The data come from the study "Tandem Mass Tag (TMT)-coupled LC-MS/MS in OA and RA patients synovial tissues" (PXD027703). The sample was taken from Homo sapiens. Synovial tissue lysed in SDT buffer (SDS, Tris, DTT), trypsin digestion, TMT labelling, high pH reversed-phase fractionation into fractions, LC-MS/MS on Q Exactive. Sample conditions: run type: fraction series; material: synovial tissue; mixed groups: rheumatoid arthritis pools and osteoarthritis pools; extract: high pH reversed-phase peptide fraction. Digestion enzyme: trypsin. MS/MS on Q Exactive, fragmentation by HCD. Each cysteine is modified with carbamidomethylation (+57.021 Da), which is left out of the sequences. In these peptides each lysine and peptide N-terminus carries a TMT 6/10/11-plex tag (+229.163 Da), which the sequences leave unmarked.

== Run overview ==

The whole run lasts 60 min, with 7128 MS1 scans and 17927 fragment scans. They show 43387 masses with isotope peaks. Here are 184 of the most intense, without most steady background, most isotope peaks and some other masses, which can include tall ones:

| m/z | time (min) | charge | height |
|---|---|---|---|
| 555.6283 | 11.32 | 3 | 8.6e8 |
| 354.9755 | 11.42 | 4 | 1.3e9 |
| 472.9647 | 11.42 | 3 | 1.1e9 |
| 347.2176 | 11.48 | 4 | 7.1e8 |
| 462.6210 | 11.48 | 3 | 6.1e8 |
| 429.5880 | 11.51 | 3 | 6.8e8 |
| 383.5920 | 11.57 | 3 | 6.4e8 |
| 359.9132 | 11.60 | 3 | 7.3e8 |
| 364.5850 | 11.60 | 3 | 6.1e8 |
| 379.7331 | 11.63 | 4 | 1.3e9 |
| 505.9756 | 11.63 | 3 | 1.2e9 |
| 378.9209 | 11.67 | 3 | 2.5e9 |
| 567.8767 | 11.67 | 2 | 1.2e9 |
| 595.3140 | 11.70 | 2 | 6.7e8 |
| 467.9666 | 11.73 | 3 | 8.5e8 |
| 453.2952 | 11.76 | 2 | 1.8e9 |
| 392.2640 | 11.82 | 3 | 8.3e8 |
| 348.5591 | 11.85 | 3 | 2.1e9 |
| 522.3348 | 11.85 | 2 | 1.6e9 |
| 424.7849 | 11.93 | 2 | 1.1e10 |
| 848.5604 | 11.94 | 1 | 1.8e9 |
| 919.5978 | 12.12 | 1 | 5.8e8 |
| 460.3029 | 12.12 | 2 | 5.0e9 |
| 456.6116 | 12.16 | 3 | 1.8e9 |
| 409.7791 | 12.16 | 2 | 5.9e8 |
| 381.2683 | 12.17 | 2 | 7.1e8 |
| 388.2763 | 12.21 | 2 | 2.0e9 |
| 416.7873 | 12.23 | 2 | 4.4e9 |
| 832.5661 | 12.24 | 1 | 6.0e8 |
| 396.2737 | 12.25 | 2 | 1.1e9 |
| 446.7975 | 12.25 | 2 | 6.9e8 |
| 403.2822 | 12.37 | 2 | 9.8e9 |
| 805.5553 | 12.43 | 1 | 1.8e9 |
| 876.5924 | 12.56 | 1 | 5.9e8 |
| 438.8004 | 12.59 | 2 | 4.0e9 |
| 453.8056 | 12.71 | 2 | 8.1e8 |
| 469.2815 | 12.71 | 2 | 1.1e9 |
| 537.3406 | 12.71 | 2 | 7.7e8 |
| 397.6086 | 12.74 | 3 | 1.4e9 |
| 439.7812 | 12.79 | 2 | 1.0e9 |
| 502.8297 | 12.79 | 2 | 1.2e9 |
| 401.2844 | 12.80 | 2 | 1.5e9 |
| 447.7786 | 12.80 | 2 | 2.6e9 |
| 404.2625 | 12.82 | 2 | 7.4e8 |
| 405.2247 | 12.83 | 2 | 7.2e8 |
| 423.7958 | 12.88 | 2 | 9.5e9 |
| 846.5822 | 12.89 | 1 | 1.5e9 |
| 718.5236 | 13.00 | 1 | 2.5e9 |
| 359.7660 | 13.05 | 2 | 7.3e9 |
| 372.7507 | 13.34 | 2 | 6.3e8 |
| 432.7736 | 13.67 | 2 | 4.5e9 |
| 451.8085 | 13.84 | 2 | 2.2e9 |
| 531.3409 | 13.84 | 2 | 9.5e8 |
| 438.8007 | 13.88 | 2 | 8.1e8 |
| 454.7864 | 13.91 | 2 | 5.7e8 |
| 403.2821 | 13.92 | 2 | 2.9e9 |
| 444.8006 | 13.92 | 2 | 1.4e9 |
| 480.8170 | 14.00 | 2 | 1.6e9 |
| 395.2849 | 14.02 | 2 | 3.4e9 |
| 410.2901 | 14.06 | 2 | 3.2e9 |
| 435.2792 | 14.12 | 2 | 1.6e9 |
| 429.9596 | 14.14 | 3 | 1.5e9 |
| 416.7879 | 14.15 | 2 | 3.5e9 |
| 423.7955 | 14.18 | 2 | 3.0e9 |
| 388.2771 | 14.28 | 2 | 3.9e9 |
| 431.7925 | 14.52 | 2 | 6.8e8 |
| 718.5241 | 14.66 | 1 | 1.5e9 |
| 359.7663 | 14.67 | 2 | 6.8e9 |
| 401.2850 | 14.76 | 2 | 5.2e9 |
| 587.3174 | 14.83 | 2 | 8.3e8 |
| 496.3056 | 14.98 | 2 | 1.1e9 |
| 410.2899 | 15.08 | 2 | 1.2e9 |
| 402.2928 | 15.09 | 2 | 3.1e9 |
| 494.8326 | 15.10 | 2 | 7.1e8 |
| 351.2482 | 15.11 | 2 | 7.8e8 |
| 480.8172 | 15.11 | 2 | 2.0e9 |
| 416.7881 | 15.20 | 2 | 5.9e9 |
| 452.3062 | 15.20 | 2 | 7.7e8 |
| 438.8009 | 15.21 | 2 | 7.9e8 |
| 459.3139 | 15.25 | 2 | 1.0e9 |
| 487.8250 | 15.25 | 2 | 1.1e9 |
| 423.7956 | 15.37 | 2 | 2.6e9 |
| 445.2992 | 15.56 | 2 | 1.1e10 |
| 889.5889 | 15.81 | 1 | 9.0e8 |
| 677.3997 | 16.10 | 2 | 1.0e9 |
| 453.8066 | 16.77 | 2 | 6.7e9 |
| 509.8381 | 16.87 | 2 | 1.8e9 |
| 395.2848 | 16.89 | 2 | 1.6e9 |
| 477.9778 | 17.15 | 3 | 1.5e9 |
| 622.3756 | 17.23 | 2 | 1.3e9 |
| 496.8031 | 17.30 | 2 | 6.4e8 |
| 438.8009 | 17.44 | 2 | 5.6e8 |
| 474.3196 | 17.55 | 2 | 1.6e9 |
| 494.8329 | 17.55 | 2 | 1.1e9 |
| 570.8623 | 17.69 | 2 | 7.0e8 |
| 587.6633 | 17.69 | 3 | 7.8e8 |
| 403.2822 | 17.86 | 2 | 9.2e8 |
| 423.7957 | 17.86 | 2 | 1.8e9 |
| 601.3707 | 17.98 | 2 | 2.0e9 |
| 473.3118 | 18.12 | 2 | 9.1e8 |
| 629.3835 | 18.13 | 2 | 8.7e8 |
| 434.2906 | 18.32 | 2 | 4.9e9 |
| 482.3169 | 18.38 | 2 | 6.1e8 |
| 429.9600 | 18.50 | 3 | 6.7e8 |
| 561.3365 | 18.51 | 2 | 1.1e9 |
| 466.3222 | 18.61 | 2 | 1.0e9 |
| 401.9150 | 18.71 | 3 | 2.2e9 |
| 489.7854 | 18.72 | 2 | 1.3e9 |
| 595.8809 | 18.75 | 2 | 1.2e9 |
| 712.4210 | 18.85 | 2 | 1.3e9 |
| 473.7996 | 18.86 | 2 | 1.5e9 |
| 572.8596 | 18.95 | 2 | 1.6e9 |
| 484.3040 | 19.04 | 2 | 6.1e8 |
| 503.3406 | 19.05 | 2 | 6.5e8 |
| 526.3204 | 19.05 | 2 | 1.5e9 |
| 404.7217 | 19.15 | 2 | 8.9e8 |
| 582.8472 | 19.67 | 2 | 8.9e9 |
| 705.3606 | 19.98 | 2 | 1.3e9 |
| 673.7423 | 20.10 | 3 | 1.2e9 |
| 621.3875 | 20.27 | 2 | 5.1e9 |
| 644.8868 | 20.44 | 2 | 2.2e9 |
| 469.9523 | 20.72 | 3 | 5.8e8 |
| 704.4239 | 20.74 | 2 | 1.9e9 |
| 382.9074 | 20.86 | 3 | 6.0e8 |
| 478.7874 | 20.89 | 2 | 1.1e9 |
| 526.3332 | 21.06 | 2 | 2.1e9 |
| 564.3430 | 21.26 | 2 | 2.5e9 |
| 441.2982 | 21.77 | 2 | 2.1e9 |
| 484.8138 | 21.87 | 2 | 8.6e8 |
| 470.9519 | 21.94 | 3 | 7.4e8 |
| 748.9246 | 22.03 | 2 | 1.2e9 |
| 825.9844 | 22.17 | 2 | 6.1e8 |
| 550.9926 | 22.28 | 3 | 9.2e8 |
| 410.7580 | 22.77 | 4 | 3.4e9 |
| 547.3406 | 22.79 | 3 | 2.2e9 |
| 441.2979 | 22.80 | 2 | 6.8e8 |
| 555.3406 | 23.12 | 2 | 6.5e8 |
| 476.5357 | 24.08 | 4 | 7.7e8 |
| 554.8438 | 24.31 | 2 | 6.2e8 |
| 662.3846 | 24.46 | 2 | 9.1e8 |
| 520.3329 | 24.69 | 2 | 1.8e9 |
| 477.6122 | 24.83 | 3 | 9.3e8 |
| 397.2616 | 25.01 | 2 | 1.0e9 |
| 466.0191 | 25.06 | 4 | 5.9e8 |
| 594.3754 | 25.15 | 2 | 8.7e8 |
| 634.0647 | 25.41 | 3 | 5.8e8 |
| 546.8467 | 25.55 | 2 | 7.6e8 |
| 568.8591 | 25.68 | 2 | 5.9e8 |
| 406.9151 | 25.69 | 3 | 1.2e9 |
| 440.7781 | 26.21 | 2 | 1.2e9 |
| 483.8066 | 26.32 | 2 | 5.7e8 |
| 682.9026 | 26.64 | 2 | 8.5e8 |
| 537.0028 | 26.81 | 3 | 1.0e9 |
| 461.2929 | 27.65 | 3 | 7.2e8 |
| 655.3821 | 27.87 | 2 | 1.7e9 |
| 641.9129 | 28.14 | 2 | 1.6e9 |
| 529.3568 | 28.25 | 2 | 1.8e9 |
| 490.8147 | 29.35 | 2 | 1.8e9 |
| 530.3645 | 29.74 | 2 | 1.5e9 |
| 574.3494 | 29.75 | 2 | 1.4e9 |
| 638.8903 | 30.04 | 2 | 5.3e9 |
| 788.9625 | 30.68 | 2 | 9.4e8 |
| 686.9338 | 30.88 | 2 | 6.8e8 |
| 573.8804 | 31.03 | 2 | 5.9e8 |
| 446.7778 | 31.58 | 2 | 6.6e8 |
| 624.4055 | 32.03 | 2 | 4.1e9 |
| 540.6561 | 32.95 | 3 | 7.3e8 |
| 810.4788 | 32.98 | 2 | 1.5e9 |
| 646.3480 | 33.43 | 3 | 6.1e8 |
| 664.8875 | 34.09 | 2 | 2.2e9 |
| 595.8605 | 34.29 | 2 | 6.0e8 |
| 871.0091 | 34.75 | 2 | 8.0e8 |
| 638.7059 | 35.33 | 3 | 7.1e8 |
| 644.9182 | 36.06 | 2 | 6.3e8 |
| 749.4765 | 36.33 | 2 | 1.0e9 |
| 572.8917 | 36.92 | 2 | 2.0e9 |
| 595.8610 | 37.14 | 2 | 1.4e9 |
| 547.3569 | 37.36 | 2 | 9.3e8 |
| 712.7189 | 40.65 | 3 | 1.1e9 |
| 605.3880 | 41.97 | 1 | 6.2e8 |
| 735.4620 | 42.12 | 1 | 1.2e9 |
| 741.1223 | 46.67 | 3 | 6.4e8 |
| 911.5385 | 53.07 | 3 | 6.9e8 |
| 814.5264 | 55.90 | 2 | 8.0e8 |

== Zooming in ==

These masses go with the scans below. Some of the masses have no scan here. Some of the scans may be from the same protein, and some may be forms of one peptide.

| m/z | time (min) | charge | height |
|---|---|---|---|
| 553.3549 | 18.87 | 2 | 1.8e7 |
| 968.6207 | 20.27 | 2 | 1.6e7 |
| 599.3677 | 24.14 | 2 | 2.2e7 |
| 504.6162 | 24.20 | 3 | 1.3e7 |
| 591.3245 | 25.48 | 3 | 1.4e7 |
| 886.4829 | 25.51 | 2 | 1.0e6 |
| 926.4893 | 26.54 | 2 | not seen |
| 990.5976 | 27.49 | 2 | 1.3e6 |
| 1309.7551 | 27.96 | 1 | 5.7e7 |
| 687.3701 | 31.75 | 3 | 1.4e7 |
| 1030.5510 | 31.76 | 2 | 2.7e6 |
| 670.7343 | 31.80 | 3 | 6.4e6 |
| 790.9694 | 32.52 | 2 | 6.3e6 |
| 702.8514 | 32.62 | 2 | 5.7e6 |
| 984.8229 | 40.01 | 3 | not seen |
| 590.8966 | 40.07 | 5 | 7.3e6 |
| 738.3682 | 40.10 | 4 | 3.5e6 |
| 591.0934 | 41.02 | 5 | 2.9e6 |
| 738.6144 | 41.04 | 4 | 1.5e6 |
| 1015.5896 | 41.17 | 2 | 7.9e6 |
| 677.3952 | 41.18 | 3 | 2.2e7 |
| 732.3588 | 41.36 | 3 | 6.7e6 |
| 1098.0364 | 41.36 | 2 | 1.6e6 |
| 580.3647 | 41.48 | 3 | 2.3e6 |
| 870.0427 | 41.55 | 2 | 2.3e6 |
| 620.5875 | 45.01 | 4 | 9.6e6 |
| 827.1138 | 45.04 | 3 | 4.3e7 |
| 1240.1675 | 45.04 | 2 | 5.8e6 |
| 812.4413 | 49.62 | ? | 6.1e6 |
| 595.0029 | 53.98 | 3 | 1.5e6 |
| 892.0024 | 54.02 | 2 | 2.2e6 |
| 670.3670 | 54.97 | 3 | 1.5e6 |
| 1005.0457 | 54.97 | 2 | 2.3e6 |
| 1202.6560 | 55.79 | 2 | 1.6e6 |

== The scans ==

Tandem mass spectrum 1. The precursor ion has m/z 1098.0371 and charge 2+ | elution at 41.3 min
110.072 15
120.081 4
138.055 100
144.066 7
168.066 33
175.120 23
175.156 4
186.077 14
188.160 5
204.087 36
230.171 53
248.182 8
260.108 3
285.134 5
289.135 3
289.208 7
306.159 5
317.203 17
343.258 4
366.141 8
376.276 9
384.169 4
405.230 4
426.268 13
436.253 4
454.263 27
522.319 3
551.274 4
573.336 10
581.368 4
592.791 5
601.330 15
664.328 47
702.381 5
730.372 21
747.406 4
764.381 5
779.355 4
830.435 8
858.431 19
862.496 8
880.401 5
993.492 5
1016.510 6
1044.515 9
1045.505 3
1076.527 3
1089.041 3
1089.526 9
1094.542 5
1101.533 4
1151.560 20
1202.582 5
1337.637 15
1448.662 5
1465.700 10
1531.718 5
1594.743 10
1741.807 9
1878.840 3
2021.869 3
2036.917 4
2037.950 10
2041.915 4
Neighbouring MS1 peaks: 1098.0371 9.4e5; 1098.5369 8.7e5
Peak identities: 110.072 imm(H), 120.081 imm(F), 175.120 y1, 230.171 tag ion, 260.108 internal-CV, 285.134 internal-HF, 289.135 y2-NH3, 289.208 a1, 306.159 y2, 317.203 b1, 405.230 y3, 426.268 a2, 436.253 b2-H2O, 454.263 b2, 573.336 a3, 592.791 b8-H2O^2+, 601.330 b3, 664.328 y5, 702.381 a4, 730.372 b4, 779.355 y6, 830.435 a5, 858.431 b5, 880.401 y7, 993.492 y8, 1016.510 a6, 1044.515 b6, 1076.527 y9-H2O, 1089.041 p-H2O^2+, 1089.526 p-NH3^2+, 1094.542 y9, 1101.533 b7, 1151.560 y10, 1202.582 b8, 1337.637 y11, 1448.662 y12-NH3, 1465.700 y12, 1531.718 b11, 1594.743 y13, 1741.807 y14, 1878.840 y15
Interpretation: SHFEQWGTLTDCVVMR
Estimated probability: 0.99
Other contenders: none found

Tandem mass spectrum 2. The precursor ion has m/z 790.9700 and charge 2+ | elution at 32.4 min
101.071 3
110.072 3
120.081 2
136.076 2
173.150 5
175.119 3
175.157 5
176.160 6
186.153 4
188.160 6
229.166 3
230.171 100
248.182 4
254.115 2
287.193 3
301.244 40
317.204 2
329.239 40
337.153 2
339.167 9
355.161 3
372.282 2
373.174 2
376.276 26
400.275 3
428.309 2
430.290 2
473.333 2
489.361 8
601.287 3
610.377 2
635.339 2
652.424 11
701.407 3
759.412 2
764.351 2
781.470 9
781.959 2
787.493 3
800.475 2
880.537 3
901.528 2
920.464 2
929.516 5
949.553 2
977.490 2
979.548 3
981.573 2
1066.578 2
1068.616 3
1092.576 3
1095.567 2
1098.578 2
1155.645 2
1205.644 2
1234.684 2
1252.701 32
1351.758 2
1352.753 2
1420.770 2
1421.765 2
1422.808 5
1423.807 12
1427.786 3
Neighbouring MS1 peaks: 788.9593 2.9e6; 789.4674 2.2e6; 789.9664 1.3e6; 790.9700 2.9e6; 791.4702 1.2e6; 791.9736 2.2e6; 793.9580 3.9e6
Peak identities: 136.076 imm(Y), 230.171 tag ion, 301.244 a1, 329.239 b1, 373.174 internal-PSST, 376.276 y1, 489.361 y2, 601.287 internal-PSSTVE, 652.424 y3, 701.407 b5, 781.470 y4, 781.959 p-H2O^2+, 800.475 b6, 880.537 y5, 929.516 b7, 1068.616 y7, 1092.576 b8, 1155.645 y8, 1234.684 y9-H2O, 1252.701 y9
Interpretation: VPSSTVEYLK
Estimated probability: 0.99
Other contenders: none found

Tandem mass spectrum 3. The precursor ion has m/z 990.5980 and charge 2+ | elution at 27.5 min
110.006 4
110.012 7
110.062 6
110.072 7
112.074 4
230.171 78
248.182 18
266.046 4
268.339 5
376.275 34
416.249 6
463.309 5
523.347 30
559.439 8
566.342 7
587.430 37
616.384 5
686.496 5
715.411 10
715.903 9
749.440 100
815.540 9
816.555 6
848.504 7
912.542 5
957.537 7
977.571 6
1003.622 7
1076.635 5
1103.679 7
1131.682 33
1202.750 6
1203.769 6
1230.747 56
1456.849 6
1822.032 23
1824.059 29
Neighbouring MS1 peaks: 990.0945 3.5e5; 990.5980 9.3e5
Peak identities: 230.171 tag ion, 376.275 y1, 523.347 y2, 559.439 a1, 566.342 b7^2+, 587.430 b1, 686.496 b2, 749.440 y4, 815.540 b3, 848.504 y5, 1003.622 b5, 1103.679 a7, 1131.682 b7, 1202.750 a8, 1230.747 b8, 1456.849 b10
Interpretation: KVESTGAVPEFK isolated at M+1
Estimated probability: 0.99
Other contenders: none found

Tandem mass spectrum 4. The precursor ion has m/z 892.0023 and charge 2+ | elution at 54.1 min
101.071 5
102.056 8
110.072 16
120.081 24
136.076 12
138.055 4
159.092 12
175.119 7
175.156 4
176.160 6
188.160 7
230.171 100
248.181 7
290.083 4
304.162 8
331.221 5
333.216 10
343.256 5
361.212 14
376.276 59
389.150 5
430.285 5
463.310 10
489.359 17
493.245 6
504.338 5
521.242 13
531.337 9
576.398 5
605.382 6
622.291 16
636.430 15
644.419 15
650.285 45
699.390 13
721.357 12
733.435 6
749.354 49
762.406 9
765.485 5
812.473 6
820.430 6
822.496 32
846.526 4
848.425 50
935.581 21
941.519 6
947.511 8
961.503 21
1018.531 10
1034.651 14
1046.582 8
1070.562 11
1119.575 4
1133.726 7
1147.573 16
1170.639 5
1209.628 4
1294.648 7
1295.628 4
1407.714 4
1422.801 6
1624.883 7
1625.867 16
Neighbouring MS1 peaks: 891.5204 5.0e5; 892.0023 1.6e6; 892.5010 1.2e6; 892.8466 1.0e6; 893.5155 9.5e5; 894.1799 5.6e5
Peak identities: 102.056 imm(E), 120.081 imm(F), 230.171 tag ion, 290.083 internal-CE, 333.216 a1, 361.212 b1, 376.276 y1, 389.150 internal-CEV, 489.359 y2, 493.245 a2, 521.242 b2, 622.291 a3, 636.430 y3, 650.285 b3, 721.357 a4, 749.354 b4, 820.430 a5, 822.496 y5, 848.425 b5, 935.581 y6, 961.503 b6, 1018.531 b7, 1034.651 y7, 1119.575 a8, 1133.726 y8, 1147.573 b8, 1294.648 b9, 1407.714 b10, 1422.801 y10
Interpretation: MCEVVLGEFLK
Estimated probability: 0.99
Other contenders: none found

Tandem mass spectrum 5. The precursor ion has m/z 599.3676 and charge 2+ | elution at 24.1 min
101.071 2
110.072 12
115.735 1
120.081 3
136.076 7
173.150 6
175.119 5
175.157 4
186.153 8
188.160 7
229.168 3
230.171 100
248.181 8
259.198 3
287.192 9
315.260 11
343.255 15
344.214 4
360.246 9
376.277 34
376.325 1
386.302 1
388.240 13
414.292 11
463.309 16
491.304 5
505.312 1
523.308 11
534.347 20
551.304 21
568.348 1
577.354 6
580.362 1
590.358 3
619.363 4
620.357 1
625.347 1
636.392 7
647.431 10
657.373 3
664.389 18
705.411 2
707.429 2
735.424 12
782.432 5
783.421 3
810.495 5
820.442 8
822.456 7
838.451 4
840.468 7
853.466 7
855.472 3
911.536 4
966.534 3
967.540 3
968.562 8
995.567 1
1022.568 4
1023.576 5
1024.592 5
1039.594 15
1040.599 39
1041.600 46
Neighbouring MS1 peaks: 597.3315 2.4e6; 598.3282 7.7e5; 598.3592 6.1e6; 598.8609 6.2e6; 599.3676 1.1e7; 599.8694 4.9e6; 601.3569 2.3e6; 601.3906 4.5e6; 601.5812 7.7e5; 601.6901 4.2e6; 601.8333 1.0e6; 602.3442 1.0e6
Peak identities: 136.076 imm(Y), 230.171 tag ion, 259.198 a1, 287.192 b1, 360.246 a2, 376.277 y1, 388.240 b2, 463.309 y2, 523.308 a3, 534.347 y3, 551.304 b3, 590.358 p-H2O^2+, 636.392 a4, 647.431 y4, 664.389 b4, 707.429 a5, 735.424 b5, 810.495 y5, 822.456 b6, 911.536 y6
Interpretation: GTYLASK
Estimated probability: 0.99
Other contenders: none found

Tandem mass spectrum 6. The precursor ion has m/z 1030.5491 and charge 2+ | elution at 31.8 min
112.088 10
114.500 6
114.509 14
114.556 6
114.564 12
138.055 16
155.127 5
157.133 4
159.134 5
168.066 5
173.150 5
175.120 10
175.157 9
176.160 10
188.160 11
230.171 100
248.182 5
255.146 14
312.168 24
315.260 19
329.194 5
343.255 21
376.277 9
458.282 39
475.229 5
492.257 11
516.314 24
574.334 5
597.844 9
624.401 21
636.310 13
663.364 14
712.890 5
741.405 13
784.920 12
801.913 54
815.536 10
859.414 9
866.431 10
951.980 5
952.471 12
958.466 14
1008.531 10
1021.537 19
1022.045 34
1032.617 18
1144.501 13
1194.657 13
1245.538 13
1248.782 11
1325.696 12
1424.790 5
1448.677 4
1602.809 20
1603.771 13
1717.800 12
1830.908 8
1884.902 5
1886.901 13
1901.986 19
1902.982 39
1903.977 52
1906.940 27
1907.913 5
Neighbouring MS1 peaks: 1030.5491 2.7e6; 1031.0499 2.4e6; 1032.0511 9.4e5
Peak identities: 112.088 imm(R-NH3), 175.120 y1, 230.171 tag ion, 255.146 y2-NH3, 312.168 y3-NH3, 315.260 a1, 329.194 y3, 343.255 b1, 458.282 b2, 475.229 y4-NH3, 492.257 y4, 636.310 y6, 663.364 b7^2+, 712.890 b8^2+, 741.405 b9^2+, 784.920 b10^2+, 801.913 y12^2+, 815.536 b3, 859.414 y13^2+, 866.431 y8, 1021.537 p-H2O^2+, 1022.045 p-NH3^2+, 1144.501 y10, 1194.657 b6, 1245.538 y11, 1325.696 b7, 1424.790 b8, 1602.809 y12
Interpretation: IDKTDYMVGSYGPR
Estimated probability: 0.99
Other contenders: none found

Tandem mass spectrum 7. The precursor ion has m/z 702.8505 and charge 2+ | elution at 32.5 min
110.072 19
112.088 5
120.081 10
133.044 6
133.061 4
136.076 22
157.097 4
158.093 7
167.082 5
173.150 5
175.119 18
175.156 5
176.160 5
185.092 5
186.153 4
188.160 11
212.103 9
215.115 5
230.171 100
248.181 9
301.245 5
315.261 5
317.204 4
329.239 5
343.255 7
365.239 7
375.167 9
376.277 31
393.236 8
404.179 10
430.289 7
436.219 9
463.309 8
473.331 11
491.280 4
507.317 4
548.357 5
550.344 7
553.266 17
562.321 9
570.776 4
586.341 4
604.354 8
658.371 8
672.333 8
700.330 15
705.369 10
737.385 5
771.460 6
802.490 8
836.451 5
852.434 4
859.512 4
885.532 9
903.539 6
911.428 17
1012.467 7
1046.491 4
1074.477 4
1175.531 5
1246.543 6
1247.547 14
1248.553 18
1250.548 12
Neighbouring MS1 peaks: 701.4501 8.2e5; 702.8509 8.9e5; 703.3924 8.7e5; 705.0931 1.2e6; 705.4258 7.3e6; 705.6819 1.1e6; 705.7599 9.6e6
Peak identities: 112.088 imm(R-NH3), 120.081 imm(F), 133.044 imm(C(cam)), 136.076 imm(Y), 158.093 y1-NH3, 175.119 y1, 215.115 y2-NH3, 230.171 tag ion, 365.239 a1, 375.167 internal-PNY, 393.236 b1, 553.266 b2, 672.333 a3, 700.330 b3, 705.369 y6, 852.434 y7, 911.428 b5, 1012.467 y8, 1046.491 a6, 1074.477 b6
Interpretation: YCFPNYVGR
Estimated probability: 0.99
Other contenders: none found

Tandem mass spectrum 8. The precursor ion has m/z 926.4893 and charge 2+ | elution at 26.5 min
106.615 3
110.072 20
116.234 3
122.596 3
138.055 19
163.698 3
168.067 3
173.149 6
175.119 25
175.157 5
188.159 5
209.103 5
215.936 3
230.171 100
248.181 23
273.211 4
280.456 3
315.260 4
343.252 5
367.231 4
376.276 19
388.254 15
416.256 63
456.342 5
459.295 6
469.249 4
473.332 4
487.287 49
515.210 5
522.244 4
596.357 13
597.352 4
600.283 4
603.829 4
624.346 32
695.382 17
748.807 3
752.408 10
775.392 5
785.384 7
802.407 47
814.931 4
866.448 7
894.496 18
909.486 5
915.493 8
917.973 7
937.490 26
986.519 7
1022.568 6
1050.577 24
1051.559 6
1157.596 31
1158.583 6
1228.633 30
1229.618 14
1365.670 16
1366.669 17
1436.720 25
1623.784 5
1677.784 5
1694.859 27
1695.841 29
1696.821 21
Peak identities: 110.072 imm(H), 175.119 y1, 209.103 internal-AH, 230.171 tag ion, 388.254 a1, 416.256 b1, 459.295 a2, 469.249 b7^2+, 487.287 b2, 515.210 internal-PSSDQ, 596.357 a3, 624.346 b3, 695.382 b4, 752.408 b5, 785.384 y7-NH3, 802.407 y7, 866.448 b6, 909.486 a7, 915.493 y8, 917.973 p-NH3^2+, 937.490 b7, 986.519 y9, 1050.577 b8, 1157.596 y11, 1228.633 y12, 1365.670 y13, 1366.669 y13 isotope, 1436.720 b12
Interpretation: WAHAGNAIPSSDQIR
Estimated probability: 0.99
Other contenders: none found

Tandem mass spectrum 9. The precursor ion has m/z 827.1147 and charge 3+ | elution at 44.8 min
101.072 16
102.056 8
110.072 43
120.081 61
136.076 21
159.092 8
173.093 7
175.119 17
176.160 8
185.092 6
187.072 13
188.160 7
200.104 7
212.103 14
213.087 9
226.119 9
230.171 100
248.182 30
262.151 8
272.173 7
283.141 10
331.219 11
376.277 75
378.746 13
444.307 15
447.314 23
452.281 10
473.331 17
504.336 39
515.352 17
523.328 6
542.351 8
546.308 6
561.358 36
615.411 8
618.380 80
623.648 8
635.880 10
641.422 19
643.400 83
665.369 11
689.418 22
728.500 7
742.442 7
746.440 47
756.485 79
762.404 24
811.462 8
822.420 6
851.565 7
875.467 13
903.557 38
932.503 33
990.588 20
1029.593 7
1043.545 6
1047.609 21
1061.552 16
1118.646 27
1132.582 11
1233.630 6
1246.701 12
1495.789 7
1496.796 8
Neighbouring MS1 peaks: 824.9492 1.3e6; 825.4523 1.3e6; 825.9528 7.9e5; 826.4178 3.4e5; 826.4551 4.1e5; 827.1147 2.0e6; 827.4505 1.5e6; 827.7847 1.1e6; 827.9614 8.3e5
Peak identities: 101.072 imm(Q), 102.056 imm(E), 120.081 imm(F), 173.093 internal-TA, 187.072 internal-EG, 200.104 internal-AQ, 230.171 tag ion, 331.219 b1, 376.277 y1, 444.307 b2, 447.314 y2, 504.336 y3, 561.358 y4, 618.380 y5, 643.400 b4, 689.418 y6, 746.440 y7, 756.485 b5, 903.557 b6, 932.503 y9, 990.588 b7, 1029.593 b8-H2O, 1043.545 y10-H2O, 1047.609 b8, 1061.552 y10, 1118.646 b9, 1132.582 y11, 1233.630 y12, 1246.701 b10
Interpretation: TLAQLFSGAQTAEGEGAGGGAK
Estimated probability: 0.99
Other contenders: none found

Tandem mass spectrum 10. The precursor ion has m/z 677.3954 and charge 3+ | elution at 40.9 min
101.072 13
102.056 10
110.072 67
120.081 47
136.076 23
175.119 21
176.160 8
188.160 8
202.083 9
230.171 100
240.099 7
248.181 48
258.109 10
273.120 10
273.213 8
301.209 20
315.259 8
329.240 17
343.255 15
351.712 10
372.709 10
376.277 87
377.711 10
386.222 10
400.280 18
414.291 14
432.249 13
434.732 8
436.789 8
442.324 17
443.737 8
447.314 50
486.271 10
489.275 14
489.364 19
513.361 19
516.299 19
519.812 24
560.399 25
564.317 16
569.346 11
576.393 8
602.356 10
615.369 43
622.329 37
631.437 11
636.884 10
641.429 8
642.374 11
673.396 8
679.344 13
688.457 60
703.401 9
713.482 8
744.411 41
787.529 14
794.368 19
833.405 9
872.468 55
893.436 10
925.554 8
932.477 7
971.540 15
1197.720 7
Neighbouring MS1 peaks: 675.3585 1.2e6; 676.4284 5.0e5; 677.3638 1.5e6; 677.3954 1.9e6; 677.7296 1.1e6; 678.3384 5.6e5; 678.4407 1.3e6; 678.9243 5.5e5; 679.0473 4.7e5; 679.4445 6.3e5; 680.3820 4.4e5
Peak identities: 101.072 imm(Q), 102.056 imm(E), 230.171 tag ion, 273.120 internal-SNA, 376.277 y1, 447.314 y2, 516.299 b3, 560.399 y3, 615.369 b4, 631.437 y4, 688.457 y5, 744.411 b5, 787.529 y6, 872.468 b6, 971.540 b7
Interpretation: GQTVEQVSNAVGALAK
Estimated probability: 0.99
Other contenders: none found

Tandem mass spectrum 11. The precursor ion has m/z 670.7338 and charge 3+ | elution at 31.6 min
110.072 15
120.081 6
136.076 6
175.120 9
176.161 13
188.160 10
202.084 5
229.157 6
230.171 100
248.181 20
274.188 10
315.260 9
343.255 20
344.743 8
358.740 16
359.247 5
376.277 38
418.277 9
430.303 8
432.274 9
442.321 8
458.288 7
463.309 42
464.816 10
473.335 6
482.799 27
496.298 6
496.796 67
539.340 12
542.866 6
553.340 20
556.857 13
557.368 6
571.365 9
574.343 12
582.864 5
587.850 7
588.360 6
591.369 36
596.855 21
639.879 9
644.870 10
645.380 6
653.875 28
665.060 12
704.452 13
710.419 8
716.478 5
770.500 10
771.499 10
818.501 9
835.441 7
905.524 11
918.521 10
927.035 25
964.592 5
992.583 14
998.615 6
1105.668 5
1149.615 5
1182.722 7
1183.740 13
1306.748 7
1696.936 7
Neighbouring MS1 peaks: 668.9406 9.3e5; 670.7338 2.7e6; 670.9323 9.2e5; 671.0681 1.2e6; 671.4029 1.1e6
Peak identities: 120.081 imm(F), 202.084 internal-SN, 230.171 tag ion, 358.740 b2^2+, 359.247 y1-NH3, 376.277 y1, 432.274 b3^2+, 463.309 y2, 496.796 b4^2+, 553.340 b5^2+, 574.343 y3-NH3, 587.850 b6-H2O^2+, 591.369 y3, 596.855 b6^2+, 644.870 b7-H2O^2+, 653.875 b7^2+, 665.060 p-NH3^3+, 704.452 y4, 710.419 b8^2+, 716.478 b2, 818.501 y5, 905.524 y6, 964.592 a4, 992.583 b4, 1105.668 b5, 1306.748 b7
Interpretation: KEFEISNLQSK
Estimated probability: 0.99
Other contenders: none found

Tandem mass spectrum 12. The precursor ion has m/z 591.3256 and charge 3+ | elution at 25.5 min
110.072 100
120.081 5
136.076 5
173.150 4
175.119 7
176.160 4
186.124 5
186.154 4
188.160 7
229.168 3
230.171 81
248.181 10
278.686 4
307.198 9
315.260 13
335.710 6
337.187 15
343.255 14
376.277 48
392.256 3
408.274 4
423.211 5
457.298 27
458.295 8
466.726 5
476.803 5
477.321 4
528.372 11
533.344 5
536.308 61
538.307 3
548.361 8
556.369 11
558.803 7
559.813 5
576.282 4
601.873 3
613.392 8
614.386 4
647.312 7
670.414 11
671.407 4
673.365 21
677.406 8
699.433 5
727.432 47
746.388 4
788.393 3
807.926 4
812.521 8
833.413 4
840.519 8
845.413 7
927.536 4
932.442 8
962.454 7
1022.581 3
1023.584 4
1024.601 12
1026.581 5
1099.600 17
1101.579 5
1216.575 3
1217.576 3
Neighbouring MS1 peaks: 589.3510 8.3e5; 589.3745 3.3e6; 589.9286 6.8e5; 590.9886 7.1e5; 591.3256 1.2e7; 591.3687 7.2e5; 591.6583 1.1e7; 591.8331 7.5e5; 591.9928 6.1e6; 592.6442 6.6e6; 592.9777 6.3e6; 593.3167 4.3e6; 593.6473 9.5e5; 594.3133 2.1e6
Peak identities: 110.072 imm(H), 230.171 tag ion, 315.260 a1, 337.187 y3^2+, 343.255 b1, 376.277 y1, 423.211 y5^2+, 457.298 b2, 466.726 y6^2+, 528.372 a3, 536.308 y2, 556.369 b3, 613.392 b4, 670.414 b5, 673.365 y3, 699.433 a6, 727.432 b6, 788.393 y4, 812.521 a7, 840.519 b7, 845.413 y5, 927.536 b8, 932.442 y6, 1099.600 b10
Interpretation: INVGGGLSGDHCK
Estimated probability: 0.99
Other contenders: none found

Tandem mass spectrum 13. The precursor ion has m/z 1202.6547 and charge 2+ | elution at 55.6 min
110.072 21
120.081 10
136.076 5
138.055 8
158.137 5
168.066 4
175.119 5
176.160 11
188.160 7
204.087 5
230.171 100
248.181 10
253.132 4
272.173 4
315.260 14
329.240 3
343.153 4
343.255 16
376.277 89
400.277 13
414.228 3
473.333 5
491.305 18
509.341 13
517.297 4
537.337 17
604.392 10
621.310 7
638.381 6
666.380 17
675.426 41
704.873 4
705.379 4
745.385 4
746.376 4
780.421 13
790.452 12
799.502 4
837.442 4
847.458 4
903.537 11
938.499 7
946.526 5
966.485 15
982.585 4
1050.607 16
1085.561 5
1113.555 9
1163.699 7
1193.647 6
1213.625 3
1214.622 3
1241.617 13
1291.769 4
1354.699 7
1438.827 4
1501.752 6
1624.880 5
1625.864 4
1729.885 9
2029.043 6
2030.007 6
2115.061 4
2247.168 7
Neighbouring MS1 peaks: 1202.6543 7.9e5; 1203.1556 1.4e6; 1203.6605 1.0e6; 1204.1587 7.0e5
Peak identities: 110.072 imm(H), 120.081 imm(F), 230.171 tag ion, 315.260 a1, 343.255 b1, 376.277 y1, 400.277 b2, 491.305 y2, 509.341 a3, 537.337 b3, 604.392 y3, 621.310 b9^2+, 638.381 a4, 666.380 b4, 675.426 y4, 780.421 b5, 790.452 y5, 837.442 b6, 903.537 y6, 966.485 b7, 1050.607 y7, 1085.561 a8, 1113.555 b8, 1163.699 y8, 1193.647 p-H2O^2+, 1213.625 a9, 1214.622 a9 isotope, 1241.617 b9, 1354.699 b10, 1438.827 y10, 1624.880 y12, 1729.885 b13, 2029.043 b16
Interpretation: IGHENGEFQIFLDALDK
Estimated probability: 0.99
Other contenders: none found

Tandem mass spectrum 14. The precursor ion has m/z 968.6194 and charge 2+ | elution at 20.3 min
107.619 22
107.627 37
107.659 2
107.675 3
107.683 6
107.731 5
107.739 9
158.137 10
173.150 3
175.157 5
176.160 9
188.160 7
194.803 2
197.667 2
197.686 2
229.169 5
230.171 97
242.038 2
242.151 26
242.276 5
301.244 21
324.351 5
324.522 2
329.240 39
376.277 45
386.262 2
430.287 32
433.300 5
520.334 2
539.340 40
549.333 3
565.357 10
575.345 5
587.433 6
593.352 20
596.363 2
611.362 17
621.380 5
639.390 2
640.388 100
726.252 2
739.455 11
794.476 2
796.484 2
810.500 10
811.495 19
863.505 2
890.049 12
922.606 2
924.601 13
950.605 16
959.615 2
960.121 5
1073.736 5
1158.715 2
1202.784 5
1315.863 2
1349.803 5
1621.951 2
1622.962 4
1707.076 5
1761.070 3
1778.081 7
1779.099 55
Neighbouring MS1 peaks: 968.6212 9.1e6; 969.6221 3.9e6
Peak identities: 230.171 tag ion, 376.277 y1, 433.300 y2, 520.334 y3, 587.433 b1, 621.380 y4, 863.505 y6, 959.615 p-H2O^2+, 960.121 p-NH3^2+, 1073.736 b3, 1202.784 b4, 1315.863 b5, 1349.803 y8
Interpretation: KKEEITSGK
Estimated probability: 0.90
Other contenders: none found

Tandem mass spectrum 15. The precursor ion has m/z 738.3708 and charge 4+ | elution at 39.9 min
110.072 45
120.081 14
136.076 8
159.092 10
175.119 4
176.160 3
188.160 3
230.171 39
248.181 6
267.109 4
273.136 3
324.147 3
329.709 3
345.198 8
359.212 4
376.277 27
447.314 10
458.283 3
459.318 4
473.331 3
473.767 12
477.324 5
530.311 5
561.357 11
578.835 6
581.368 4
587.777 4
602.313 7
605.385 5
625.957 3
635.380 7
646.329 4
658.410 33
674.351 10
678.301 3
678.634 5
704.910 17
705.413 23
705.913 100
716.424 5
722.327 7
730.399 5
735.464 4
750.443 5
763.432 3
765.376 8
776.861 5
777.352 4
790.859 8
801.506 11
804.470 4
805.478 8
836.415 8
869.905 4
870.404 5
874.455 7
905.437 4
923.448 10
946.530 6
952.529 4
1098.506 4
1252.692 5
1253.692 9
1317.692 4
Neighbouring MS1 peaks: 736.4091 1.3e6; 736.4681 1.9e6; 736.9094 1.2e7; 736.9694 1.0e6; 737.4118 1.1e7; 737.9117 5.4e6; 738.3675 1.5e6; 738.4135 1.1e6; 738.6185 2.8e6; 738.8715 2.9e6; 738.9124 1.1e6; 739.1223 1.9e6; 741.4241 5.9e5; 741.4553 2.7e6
Peak identities: 110.072 imm(H), 120.081 imm(F), 136.076 imm(Y), 159.092 imm(W), 230.171 tag ion, 329.709 y4^2+, 359.212 b1, 376.277 y1, 447.314 y2, 561.357 y3, 587.777 b8^2+, 602.313 b3, 658.410 y4, 678.301 b15^3+, 678.634 b15^3+ isotope, 722.327 b11^2+, 765.376 b4, 790.859 b12^2+, 805.478 y5, 836.415 b5, 905.437 b6-H2O, 923.448 b6
Interpretation: EWGYASHNGPDHWHELFPNAK
Estimated probability: 0.99
Other contenders: none found

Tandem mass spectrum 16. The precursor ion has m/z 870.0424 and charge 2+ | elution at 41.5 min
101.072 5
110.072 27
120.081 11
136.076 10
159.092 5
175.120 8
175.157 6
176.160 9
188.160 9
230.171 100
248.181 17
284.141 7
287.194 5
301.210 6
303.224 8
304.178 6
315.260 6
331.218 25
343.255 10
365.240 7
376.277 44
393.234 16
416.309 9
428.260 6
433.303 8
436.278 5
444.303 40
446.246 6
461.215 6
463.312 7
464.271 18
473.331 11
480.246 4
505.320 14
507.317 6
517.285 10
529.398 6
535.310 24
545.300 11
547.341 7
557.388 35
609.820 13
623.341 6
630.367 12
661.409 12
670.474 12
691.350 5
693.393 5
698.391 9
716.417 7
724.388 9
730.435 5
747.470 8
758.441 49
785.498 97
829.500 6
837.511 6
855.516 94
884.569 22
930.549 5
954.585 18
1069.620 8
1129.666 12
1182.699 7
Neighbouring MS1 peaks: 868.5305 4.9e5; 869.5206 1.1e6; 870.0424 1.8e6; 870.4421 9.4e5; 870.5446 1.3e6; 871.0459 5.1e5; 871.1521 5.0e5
Peak identities: 230.171 tag ion, 303.224 a1, 331.218 b1, 376.277 y1, 416.309 a2, 428.260 y6^2+, 444.303 b2, 480.246 internal-PPGVE, 505.320 y2, 535.310 y8^2+, 557.388 b3, 661.409 y4, 670.474 b4, 785.498 b5, 837.511 y6-H2O, 855.516 y6, 884.569 b6, 954.585 y7, 1069.620 y8, 1182.699 y9
Interpretation: TLILDVPPGVEK
Estimated probability: 0.99
Other contenders: none found

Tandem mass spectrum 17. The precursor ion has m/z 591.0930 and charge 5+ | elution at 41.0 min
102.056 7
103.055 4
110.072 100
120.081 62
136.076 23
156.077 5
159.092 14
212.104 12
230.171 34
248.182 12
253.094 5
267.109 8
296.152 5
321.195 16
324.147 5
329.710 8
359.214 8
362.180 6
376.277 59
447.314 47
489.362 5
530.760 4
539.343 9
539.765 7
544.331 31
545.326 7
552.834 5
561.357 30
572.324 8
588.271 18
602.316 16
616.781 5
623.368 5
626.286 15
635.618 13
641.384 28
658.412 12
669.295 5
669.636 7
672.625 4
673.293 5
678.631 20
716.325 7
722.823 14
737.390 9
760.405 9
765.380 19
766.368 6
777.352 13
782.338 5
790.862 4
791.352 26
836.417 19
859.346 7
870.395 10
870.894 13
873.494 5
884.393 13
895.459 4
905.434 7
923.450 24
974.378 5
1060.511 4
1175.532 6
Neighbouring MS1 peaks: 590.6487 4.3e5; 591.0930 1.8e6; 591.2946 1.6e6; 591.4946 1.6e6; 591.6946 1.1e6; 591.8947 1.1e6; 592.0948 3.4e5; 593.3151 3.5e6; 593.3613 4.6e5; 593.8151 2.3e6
Against scan 15, the neutral mass is about 0.97 Da heavier. Shared peaks include that scan's b4, b5, b6, y1, y2, y3, y4 and y4^2+. Moved by the same mass, divided by the ion's charge: scan 15's b8^2+ to 588.271, b11^2+ to 722.823, b12^2+ to 791.352, b15^3+ to 678.631.
Peak identities: 102.056 imm(E), 110.072 imm(H), 120.081 imm(F), 136.076 imm(Y), 159.092 imm(W), 212.104 internal-PN, 230.171 tag ion, 253.094 internal-HN(+0.98), 267.109 internal-HE, 296.152 internal-HW-CO, 321.195 y4-NH3^2+, 324.147 internal-HW, 329.710 y4^2+, 359.214 b1, 376.277 y1, 447.314 y2, 530.760 b7^2+, 544.331 y3-NH3, 561.357 y3, 588.271 b8^2+, 602.316 b3, 616.781 b9^2+, 635.618 b14^3+, 641.384 y4-NH3, 658.412 y4, 678.631 b15^3+, 716.325 b16^3+, 722.823 b11^2+, 765.380 b4, 791.352 b12^2+, 836.417 b5, 884.393 b13^2+, 895.459 a6, 905.434 b6-H2O, 923.450 b6, 1060.511 b7, 1175.532 b8
Interpretation: EWGYASHN(+0.98)GPDHWHELFPNAK
Estimated probability: 0.99
Other contenders: none found

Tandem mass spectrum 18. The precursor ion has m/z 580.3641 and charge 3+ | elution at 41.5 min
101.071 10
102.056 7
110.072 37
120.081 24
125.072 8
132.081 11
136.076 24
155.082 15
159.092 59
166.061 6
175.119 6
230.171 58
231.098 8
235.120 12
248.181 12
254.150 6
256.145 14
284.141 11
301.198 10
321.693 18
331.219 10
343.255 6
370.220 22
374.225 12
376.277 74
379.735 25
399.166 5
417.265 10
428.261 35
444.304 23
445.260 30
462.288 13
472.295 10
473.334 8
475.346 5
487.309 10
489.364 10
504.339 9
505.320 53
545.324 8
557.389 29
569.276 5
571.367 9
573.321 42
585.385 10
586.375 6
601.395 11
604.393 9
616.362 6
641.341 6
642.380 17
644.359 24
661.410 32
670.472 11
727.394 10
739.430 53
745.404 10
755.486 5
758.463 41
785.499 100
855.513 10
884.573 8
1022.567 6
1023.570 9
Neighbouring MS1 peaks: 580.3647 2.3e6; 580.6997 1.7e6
The same neutral mass as scan 16, in a different charge state and at about the same time. Shared peaks include scan 16's b4, b5, b6, y1, y2, y4, y6 and y6^2+.
Peak identities: 102.056 imm(E), 230.171 tag ion, 254.150 internal-PGV, 331.219 b1, 376.277 y1, 379.735 y5^2+, 428.261 y6^2+, 444.304 b2, 487.309 y2-H2O, 505.320 y2, 557.389 b3, 586.375 y3-H2O, 604.393 y3, 661.410 y4, 670.472 b4, 758.463 y5, 785.499 b5, 855.513 y6, 884.573 b6
Interpretation: TLILDVPPGVEK
Estimated probability: 0.99
Other contenders: none found

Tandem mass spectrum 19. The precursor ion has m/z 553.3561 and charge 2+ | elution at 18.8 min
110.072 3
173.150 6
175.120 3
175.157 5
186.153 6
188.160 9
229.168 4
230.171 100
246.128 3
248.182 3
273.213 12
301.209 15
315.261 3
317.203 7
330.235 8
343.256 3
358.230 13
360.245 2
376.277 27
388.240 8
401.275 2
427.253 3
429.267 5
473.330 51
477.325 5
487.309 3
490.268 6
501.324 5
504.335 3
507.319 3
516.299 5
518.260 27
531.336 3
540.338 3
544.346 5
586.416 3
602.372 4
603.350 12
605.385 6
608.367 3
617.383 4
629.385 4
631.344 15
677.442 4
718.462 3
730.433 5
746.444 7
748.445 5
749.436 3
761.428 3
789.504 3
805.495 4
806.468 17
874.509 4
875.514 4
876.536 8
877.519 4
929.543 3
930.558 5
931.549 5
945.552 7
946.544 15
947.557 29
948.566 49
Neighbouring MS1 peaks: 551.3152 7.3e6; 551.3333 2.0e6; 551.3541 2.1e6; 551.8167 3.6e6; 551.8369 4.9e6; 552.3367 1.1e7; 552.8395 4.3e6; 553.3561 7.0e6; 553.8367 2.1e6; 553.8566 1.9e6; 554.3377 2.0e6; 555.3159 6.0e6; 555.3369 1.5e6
Peak identities: 230.171 tag ion, 273.213 a1, 301.209 b1, 376.277 y1, 401.275 a3, 429.267 b3, 477.325 y2, 516.299 b4, 544.346 p-H2O^2+, 629.385 b5, 677.442 y4, 730.433 b6, 805.495 y6
Interpretation: AAGSLTK
Estimated probability: 0.95
Other contenders: none found

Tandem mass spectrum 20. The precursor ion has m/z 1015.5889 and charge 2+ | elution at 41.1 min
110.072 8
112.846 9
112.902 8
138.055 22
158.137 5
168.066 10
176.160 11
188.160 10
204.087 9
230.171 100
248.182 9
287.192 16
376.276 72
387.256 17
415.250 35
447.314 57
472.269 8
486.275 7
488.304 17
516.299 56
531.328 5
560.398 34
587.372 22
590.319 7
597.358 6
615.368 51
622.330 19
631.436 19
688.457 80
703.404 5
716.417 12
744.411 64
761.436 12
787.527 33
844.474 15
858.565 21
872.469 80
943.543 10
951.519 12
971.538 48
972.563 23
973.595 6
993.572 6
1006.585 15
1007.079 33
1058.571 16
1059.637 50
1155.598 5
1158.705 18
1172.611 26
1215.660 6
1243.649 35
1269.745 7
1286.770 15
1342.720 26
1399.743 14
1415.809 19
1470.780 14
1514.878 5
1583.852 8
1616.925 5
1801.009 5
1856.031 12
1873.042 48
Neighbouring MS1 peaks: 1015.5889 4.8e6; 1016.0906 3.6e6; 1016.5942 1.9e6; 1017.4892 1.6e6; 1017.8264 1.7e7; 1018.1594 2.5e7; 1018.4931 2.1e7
The same neutral mass as scan 10, in a different charge state and at about the same time. Shared peaks include that scan's b6, b7, y1, y2, y3, y4, y5 and y6.
Peak identities: 230.171 tag ion, 287.192 b1, 376.276 y1, 387.256 a2, 415.250 b2, 447.314 y2, 488.304 a3, 516.299 b3, 560.398 y3, 587.372 a4, 597.358 b4-H2O, 615.368 b4, 631.436 y4, 688.457 y5, 716.417 a5, 744.411 b5, 787.527 y6, 844.474 a6, 858.565 y7, 872.469 b6, 943.543 a7, 971.538 b7, 1006.585 p-H2O^2+, 1007.079 p-NH3^2+, 1058.571 b8, 1059.637 y9, 1158.705 y10, 1172.611 b9, 1215.660 a10, 1243.649 b10, 1269.745 y11-NH3, 1286.770 y11, 1342.720 b11, 1399.743 b12, 1415.809 y12, 1470.780 b13, 1514.878 y13, 1583.852 b14
Interpretation: GQTVEQVSNAVGALAK
Estimated probability: 0.99
Other contenders: none found

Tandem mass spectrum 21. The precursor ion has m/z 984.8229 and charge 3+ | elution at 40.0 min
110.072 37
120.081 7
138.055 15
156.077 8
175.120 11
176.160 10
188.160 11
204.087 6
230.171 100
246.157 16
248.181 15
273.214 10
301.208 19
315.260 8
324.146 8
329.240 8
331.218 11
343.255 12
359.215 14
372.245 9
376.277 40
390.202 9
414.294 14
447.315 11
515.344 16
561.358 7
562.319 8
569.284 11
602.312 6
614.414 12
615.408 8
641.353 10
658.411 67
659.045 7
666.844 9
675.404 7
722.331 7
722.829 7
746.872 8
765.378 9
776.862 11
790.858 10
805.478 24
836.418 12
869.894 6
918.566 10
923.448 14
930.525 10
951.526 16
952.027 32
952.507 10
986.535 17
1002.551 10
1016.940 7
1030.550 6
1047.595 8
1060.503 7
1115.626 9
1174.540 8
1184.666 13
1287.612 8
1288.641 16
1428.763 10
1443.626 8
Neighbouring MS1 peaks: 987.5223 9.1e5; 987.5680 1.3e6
Peak identities: 110.072 imm(H), 120.081 imm(F), 230.171 tag ion, 331.218 a1, 359.215 b1, 376.277 y1, 390.202 internal-ELF, 447.315 y2, 561.358 y3, 602.312 b3, 658.411 y4, 722.331 b11^2+, 722.829 b11^2+ isotope, 765.378 b4, 790.858 b12^2+, 805.478 y5, 836.418 b5, 918.566 y6, 923.448 b6, 1016.940 b15^2+, 1047.595 y7, 1060.503 b7, 1174.540 b8, 1184.666 y8, 1287.612 y20-H2O^2+
Interpretation: EWGYASHNGPDHWHELFPNAK isolated at M+2
Estimated probability: 0.99
Other contenders: none found

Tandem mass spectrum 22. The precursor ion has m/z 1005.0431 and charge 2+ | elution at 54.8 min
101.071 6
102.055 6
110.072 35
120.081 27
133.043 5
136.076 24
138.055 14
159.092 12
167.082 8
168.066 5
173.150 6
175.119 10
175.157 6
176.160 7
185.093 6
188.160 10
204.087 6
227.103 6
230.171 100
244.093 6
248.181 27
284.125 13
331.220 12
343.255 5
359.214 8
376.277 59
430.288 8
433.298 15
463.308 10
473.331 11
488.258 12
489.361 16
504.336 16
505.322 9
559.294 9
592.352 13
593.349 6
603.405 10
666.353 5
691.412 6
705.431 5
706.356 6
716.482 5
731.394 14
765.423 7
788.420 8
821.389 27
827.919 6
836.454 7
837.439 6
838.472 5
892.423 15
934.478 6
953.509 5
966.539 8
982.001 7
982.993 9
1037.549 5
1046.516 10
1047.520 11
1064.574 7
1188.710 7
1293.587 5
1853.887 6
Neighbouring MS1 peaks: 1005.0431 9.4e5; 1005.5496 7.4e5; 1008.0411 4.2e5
Peak identities: 101.071 imm(Q), 102.055 imm(E), 120.081 imm(F), 133.043 imm(C(cam)), 230.171 tag ion, 331.220 a1, 359.214 b1, 376.277 y1, 433.298 y2, 488.258 b2, 504.336 y3, 559.294 b3, 603.405 y4, 706.356 b4, 716.482 y5, 821.389 b5, 892.423 b6, 1188.710 y9, 1293.587 b9
Interpretation: EEAFDAICQLVAGK
Estimated probability: 0.99
Other contenders: none found

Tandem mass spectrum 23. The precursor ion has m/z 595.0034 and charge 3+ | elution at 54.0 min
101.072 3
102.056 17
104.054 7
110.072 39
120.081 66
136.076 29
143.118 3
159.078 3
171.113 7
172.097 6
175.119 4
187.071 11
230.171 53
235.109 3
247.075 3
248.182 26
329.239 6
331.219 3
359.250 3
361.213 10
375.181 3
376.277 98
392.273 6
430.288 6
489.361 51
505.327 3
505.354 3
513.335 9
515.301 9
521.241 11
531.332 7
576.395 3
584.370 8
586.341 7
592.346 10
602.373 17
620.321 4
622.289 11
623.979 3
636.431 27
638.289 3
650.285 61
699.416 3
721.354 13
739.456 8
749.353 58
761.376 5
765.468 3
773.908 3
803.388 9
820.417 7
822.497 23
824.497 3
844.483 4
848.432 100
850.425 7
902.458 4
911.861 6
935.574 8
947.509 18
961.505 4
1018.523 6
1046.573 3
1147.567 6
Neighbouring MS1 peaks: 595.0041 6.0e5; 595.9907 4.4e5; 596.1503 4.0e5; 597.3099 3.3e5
The same neutral mass as scan 4, in a different charge state and at about the same time. Shared peaks include that scan's b6, b7, b8, y1, y2, y3, y5 and y6.
Peak identities: 102.056 imm(E), 104.054 imm(M), 120.081 imm(F), 143.118 internal-LG-CO, 159.078 internal-GE-CO, 171.113 internal-LG, 187.071 internal-GE, 230.171 tag ion, 359.250 y1-NH3, 361.213 b1, 376.277 y1, 489.361 y2, 521.241 b2, 622.289 a3, 636.431 y3, 650.285 b3, 721.354 a4, 749.353 b4, 765.468 y4, 822.497 y5, 848.432 b5, 935.574 y6, 961.505 b6, 1018.523 b7, 1147.567 b8
Interpretation: MCEVVLGEFLK
Estimated probability: 0.99
Other contenders: none found

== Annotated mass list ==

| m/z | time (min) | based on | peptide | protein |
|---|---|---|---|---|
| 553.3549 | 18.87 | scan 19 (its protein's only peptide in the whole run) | AAGSLTK | CFAP61 (rests on one peptide) |
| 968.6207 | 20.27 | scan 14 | KKEEITSGK | MYH2 |
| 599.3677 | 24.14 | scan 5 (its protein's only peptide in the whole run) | GTYLASK | HSDL2 (rests on one peptide) |
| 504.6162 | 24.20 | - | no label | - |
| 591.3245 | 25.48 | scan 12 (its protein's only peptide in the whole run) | INVGGGLSGDHCK | C8A (rests on one peptide) |
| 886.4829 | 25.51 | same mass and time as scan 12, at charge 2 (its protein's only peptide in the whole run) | INVGGGLSGDHCK | C8A (rests on one peptide) |
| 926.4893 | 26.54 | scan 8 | WAHAGNAIPSSDQIR | LMAN1 |
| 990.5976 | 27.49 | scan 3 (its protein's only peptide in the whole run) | KVESTGAVPEFK isolated at M+1 | HSDL2 (rests on one peptide) |
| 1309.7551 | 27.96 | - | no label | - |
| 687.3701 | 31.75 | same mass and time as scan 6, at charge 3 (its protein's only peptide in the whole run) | IDKTDYMVGSYGPR | ARHGDIA (rests on one peptide) |
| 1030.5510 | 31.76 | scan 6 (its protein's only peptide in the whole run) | IDKTDYMVGSYGPR | ARHGDIA (rests on one peptide) |
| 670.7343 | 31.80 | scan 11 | KEFEISNLQSK | MYH2 |
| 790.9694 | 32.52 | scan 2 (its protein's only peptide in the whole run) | VPSSTVEYLK | AAMDC (rests on one peptide) |
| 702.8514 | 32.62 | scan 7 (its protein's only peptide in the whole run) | YCFPNYVGR | ACTR1A (or a close relative) (rests on one peptide) |
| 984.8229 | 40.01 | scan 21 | EWGYASHNGPDHWHELFPNAK isolated at M+2 | CA3 |
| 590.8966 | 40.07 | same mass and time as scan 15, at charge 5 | EWGYASHNGPDHWHELFPNAK | CA3 |
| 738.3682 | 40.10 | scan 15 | EWGYASHNGPDHWHELFPNAK | CA3 |
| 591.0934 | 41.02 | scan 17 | EWGYASHN(+0.98)GPDHWHELFPNAK | CA3 |
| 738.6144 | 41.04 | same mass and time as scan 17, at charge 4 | EWGYASHN(+0.98)GPDHWHELFPNAK | CA3 |
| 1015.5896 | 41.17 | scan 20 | GQTVEQVSNAVGALAK | MYH2 |
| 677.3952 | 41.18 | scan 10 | GQTVEQVSNAVGALAK | MYH2 |
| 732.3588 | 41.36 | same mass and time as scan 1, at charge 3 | SHFEQWGTLTDCVVMR | HNRNPA1 (or a close relative) |
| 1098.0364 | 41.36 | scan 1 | SHFEQWGTLTDCVVMR | HNRNPA1 (or a close relative) |
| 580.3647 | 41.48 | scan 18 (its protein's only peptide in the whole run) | TLILDVPPGVEK | PTPRC (rests on one peptide) |
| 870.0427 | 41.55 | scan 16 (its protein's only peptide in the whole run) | TLILDVPPGVEK | PTPRC (rests on one peptide) |
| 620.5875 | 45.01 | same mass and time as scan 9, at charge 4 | TLAQLFSGAQTAEGEGAGGGAK | MYH2 |
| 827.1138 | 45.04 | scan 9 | TLAQLFSGAQTAEGEGAGGGAK | MYH2 |
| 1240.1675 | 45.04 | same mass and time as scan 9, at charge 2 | TLAQLFSGAQTAEGEGAGGGAK | MYH2 |
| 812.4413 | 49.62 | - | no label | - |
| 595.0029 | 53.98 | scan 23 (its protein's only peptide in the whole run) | MCEVVLGEFLK | VAC14 (rests on one peptide) |
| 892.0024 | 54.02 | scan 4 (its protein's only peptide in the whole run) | MCEVVLGEFLK | VAC14 (rests on one peptide) |
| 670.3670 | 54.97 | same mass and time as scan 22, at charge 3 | EEAFDAICQLVAGK | TPPP3 |
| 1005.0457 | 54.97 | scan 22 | EEAFDAICQLVAGK | TPPP3 |
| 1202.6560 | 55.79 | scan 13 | IGHENGEFQIFLDALDK | CA3 |

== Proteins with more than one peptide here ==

- Scans 3 and 5: 2 peptides of Hydroxysteroid dehydrogenase-like protein 2 (HSDL2, Q6YN16). These scans cover residues 128-134 and 284-295 of its 418 residues.
- Scans 9, 10, 11, 14 and 20: 4 peptides of Myosin-2 (MYH2, Q9UKX2). These scans cover residues 206-214, 417-432, 619-640 and 1089-1099 of its 1941 residues.
- Scans 13, 15, 17 and 21: 2 peptides of Carbonic anhydrase 3 (CA3, P07451). These scans cover residues 4-24 and 149-165 of its 260 residues.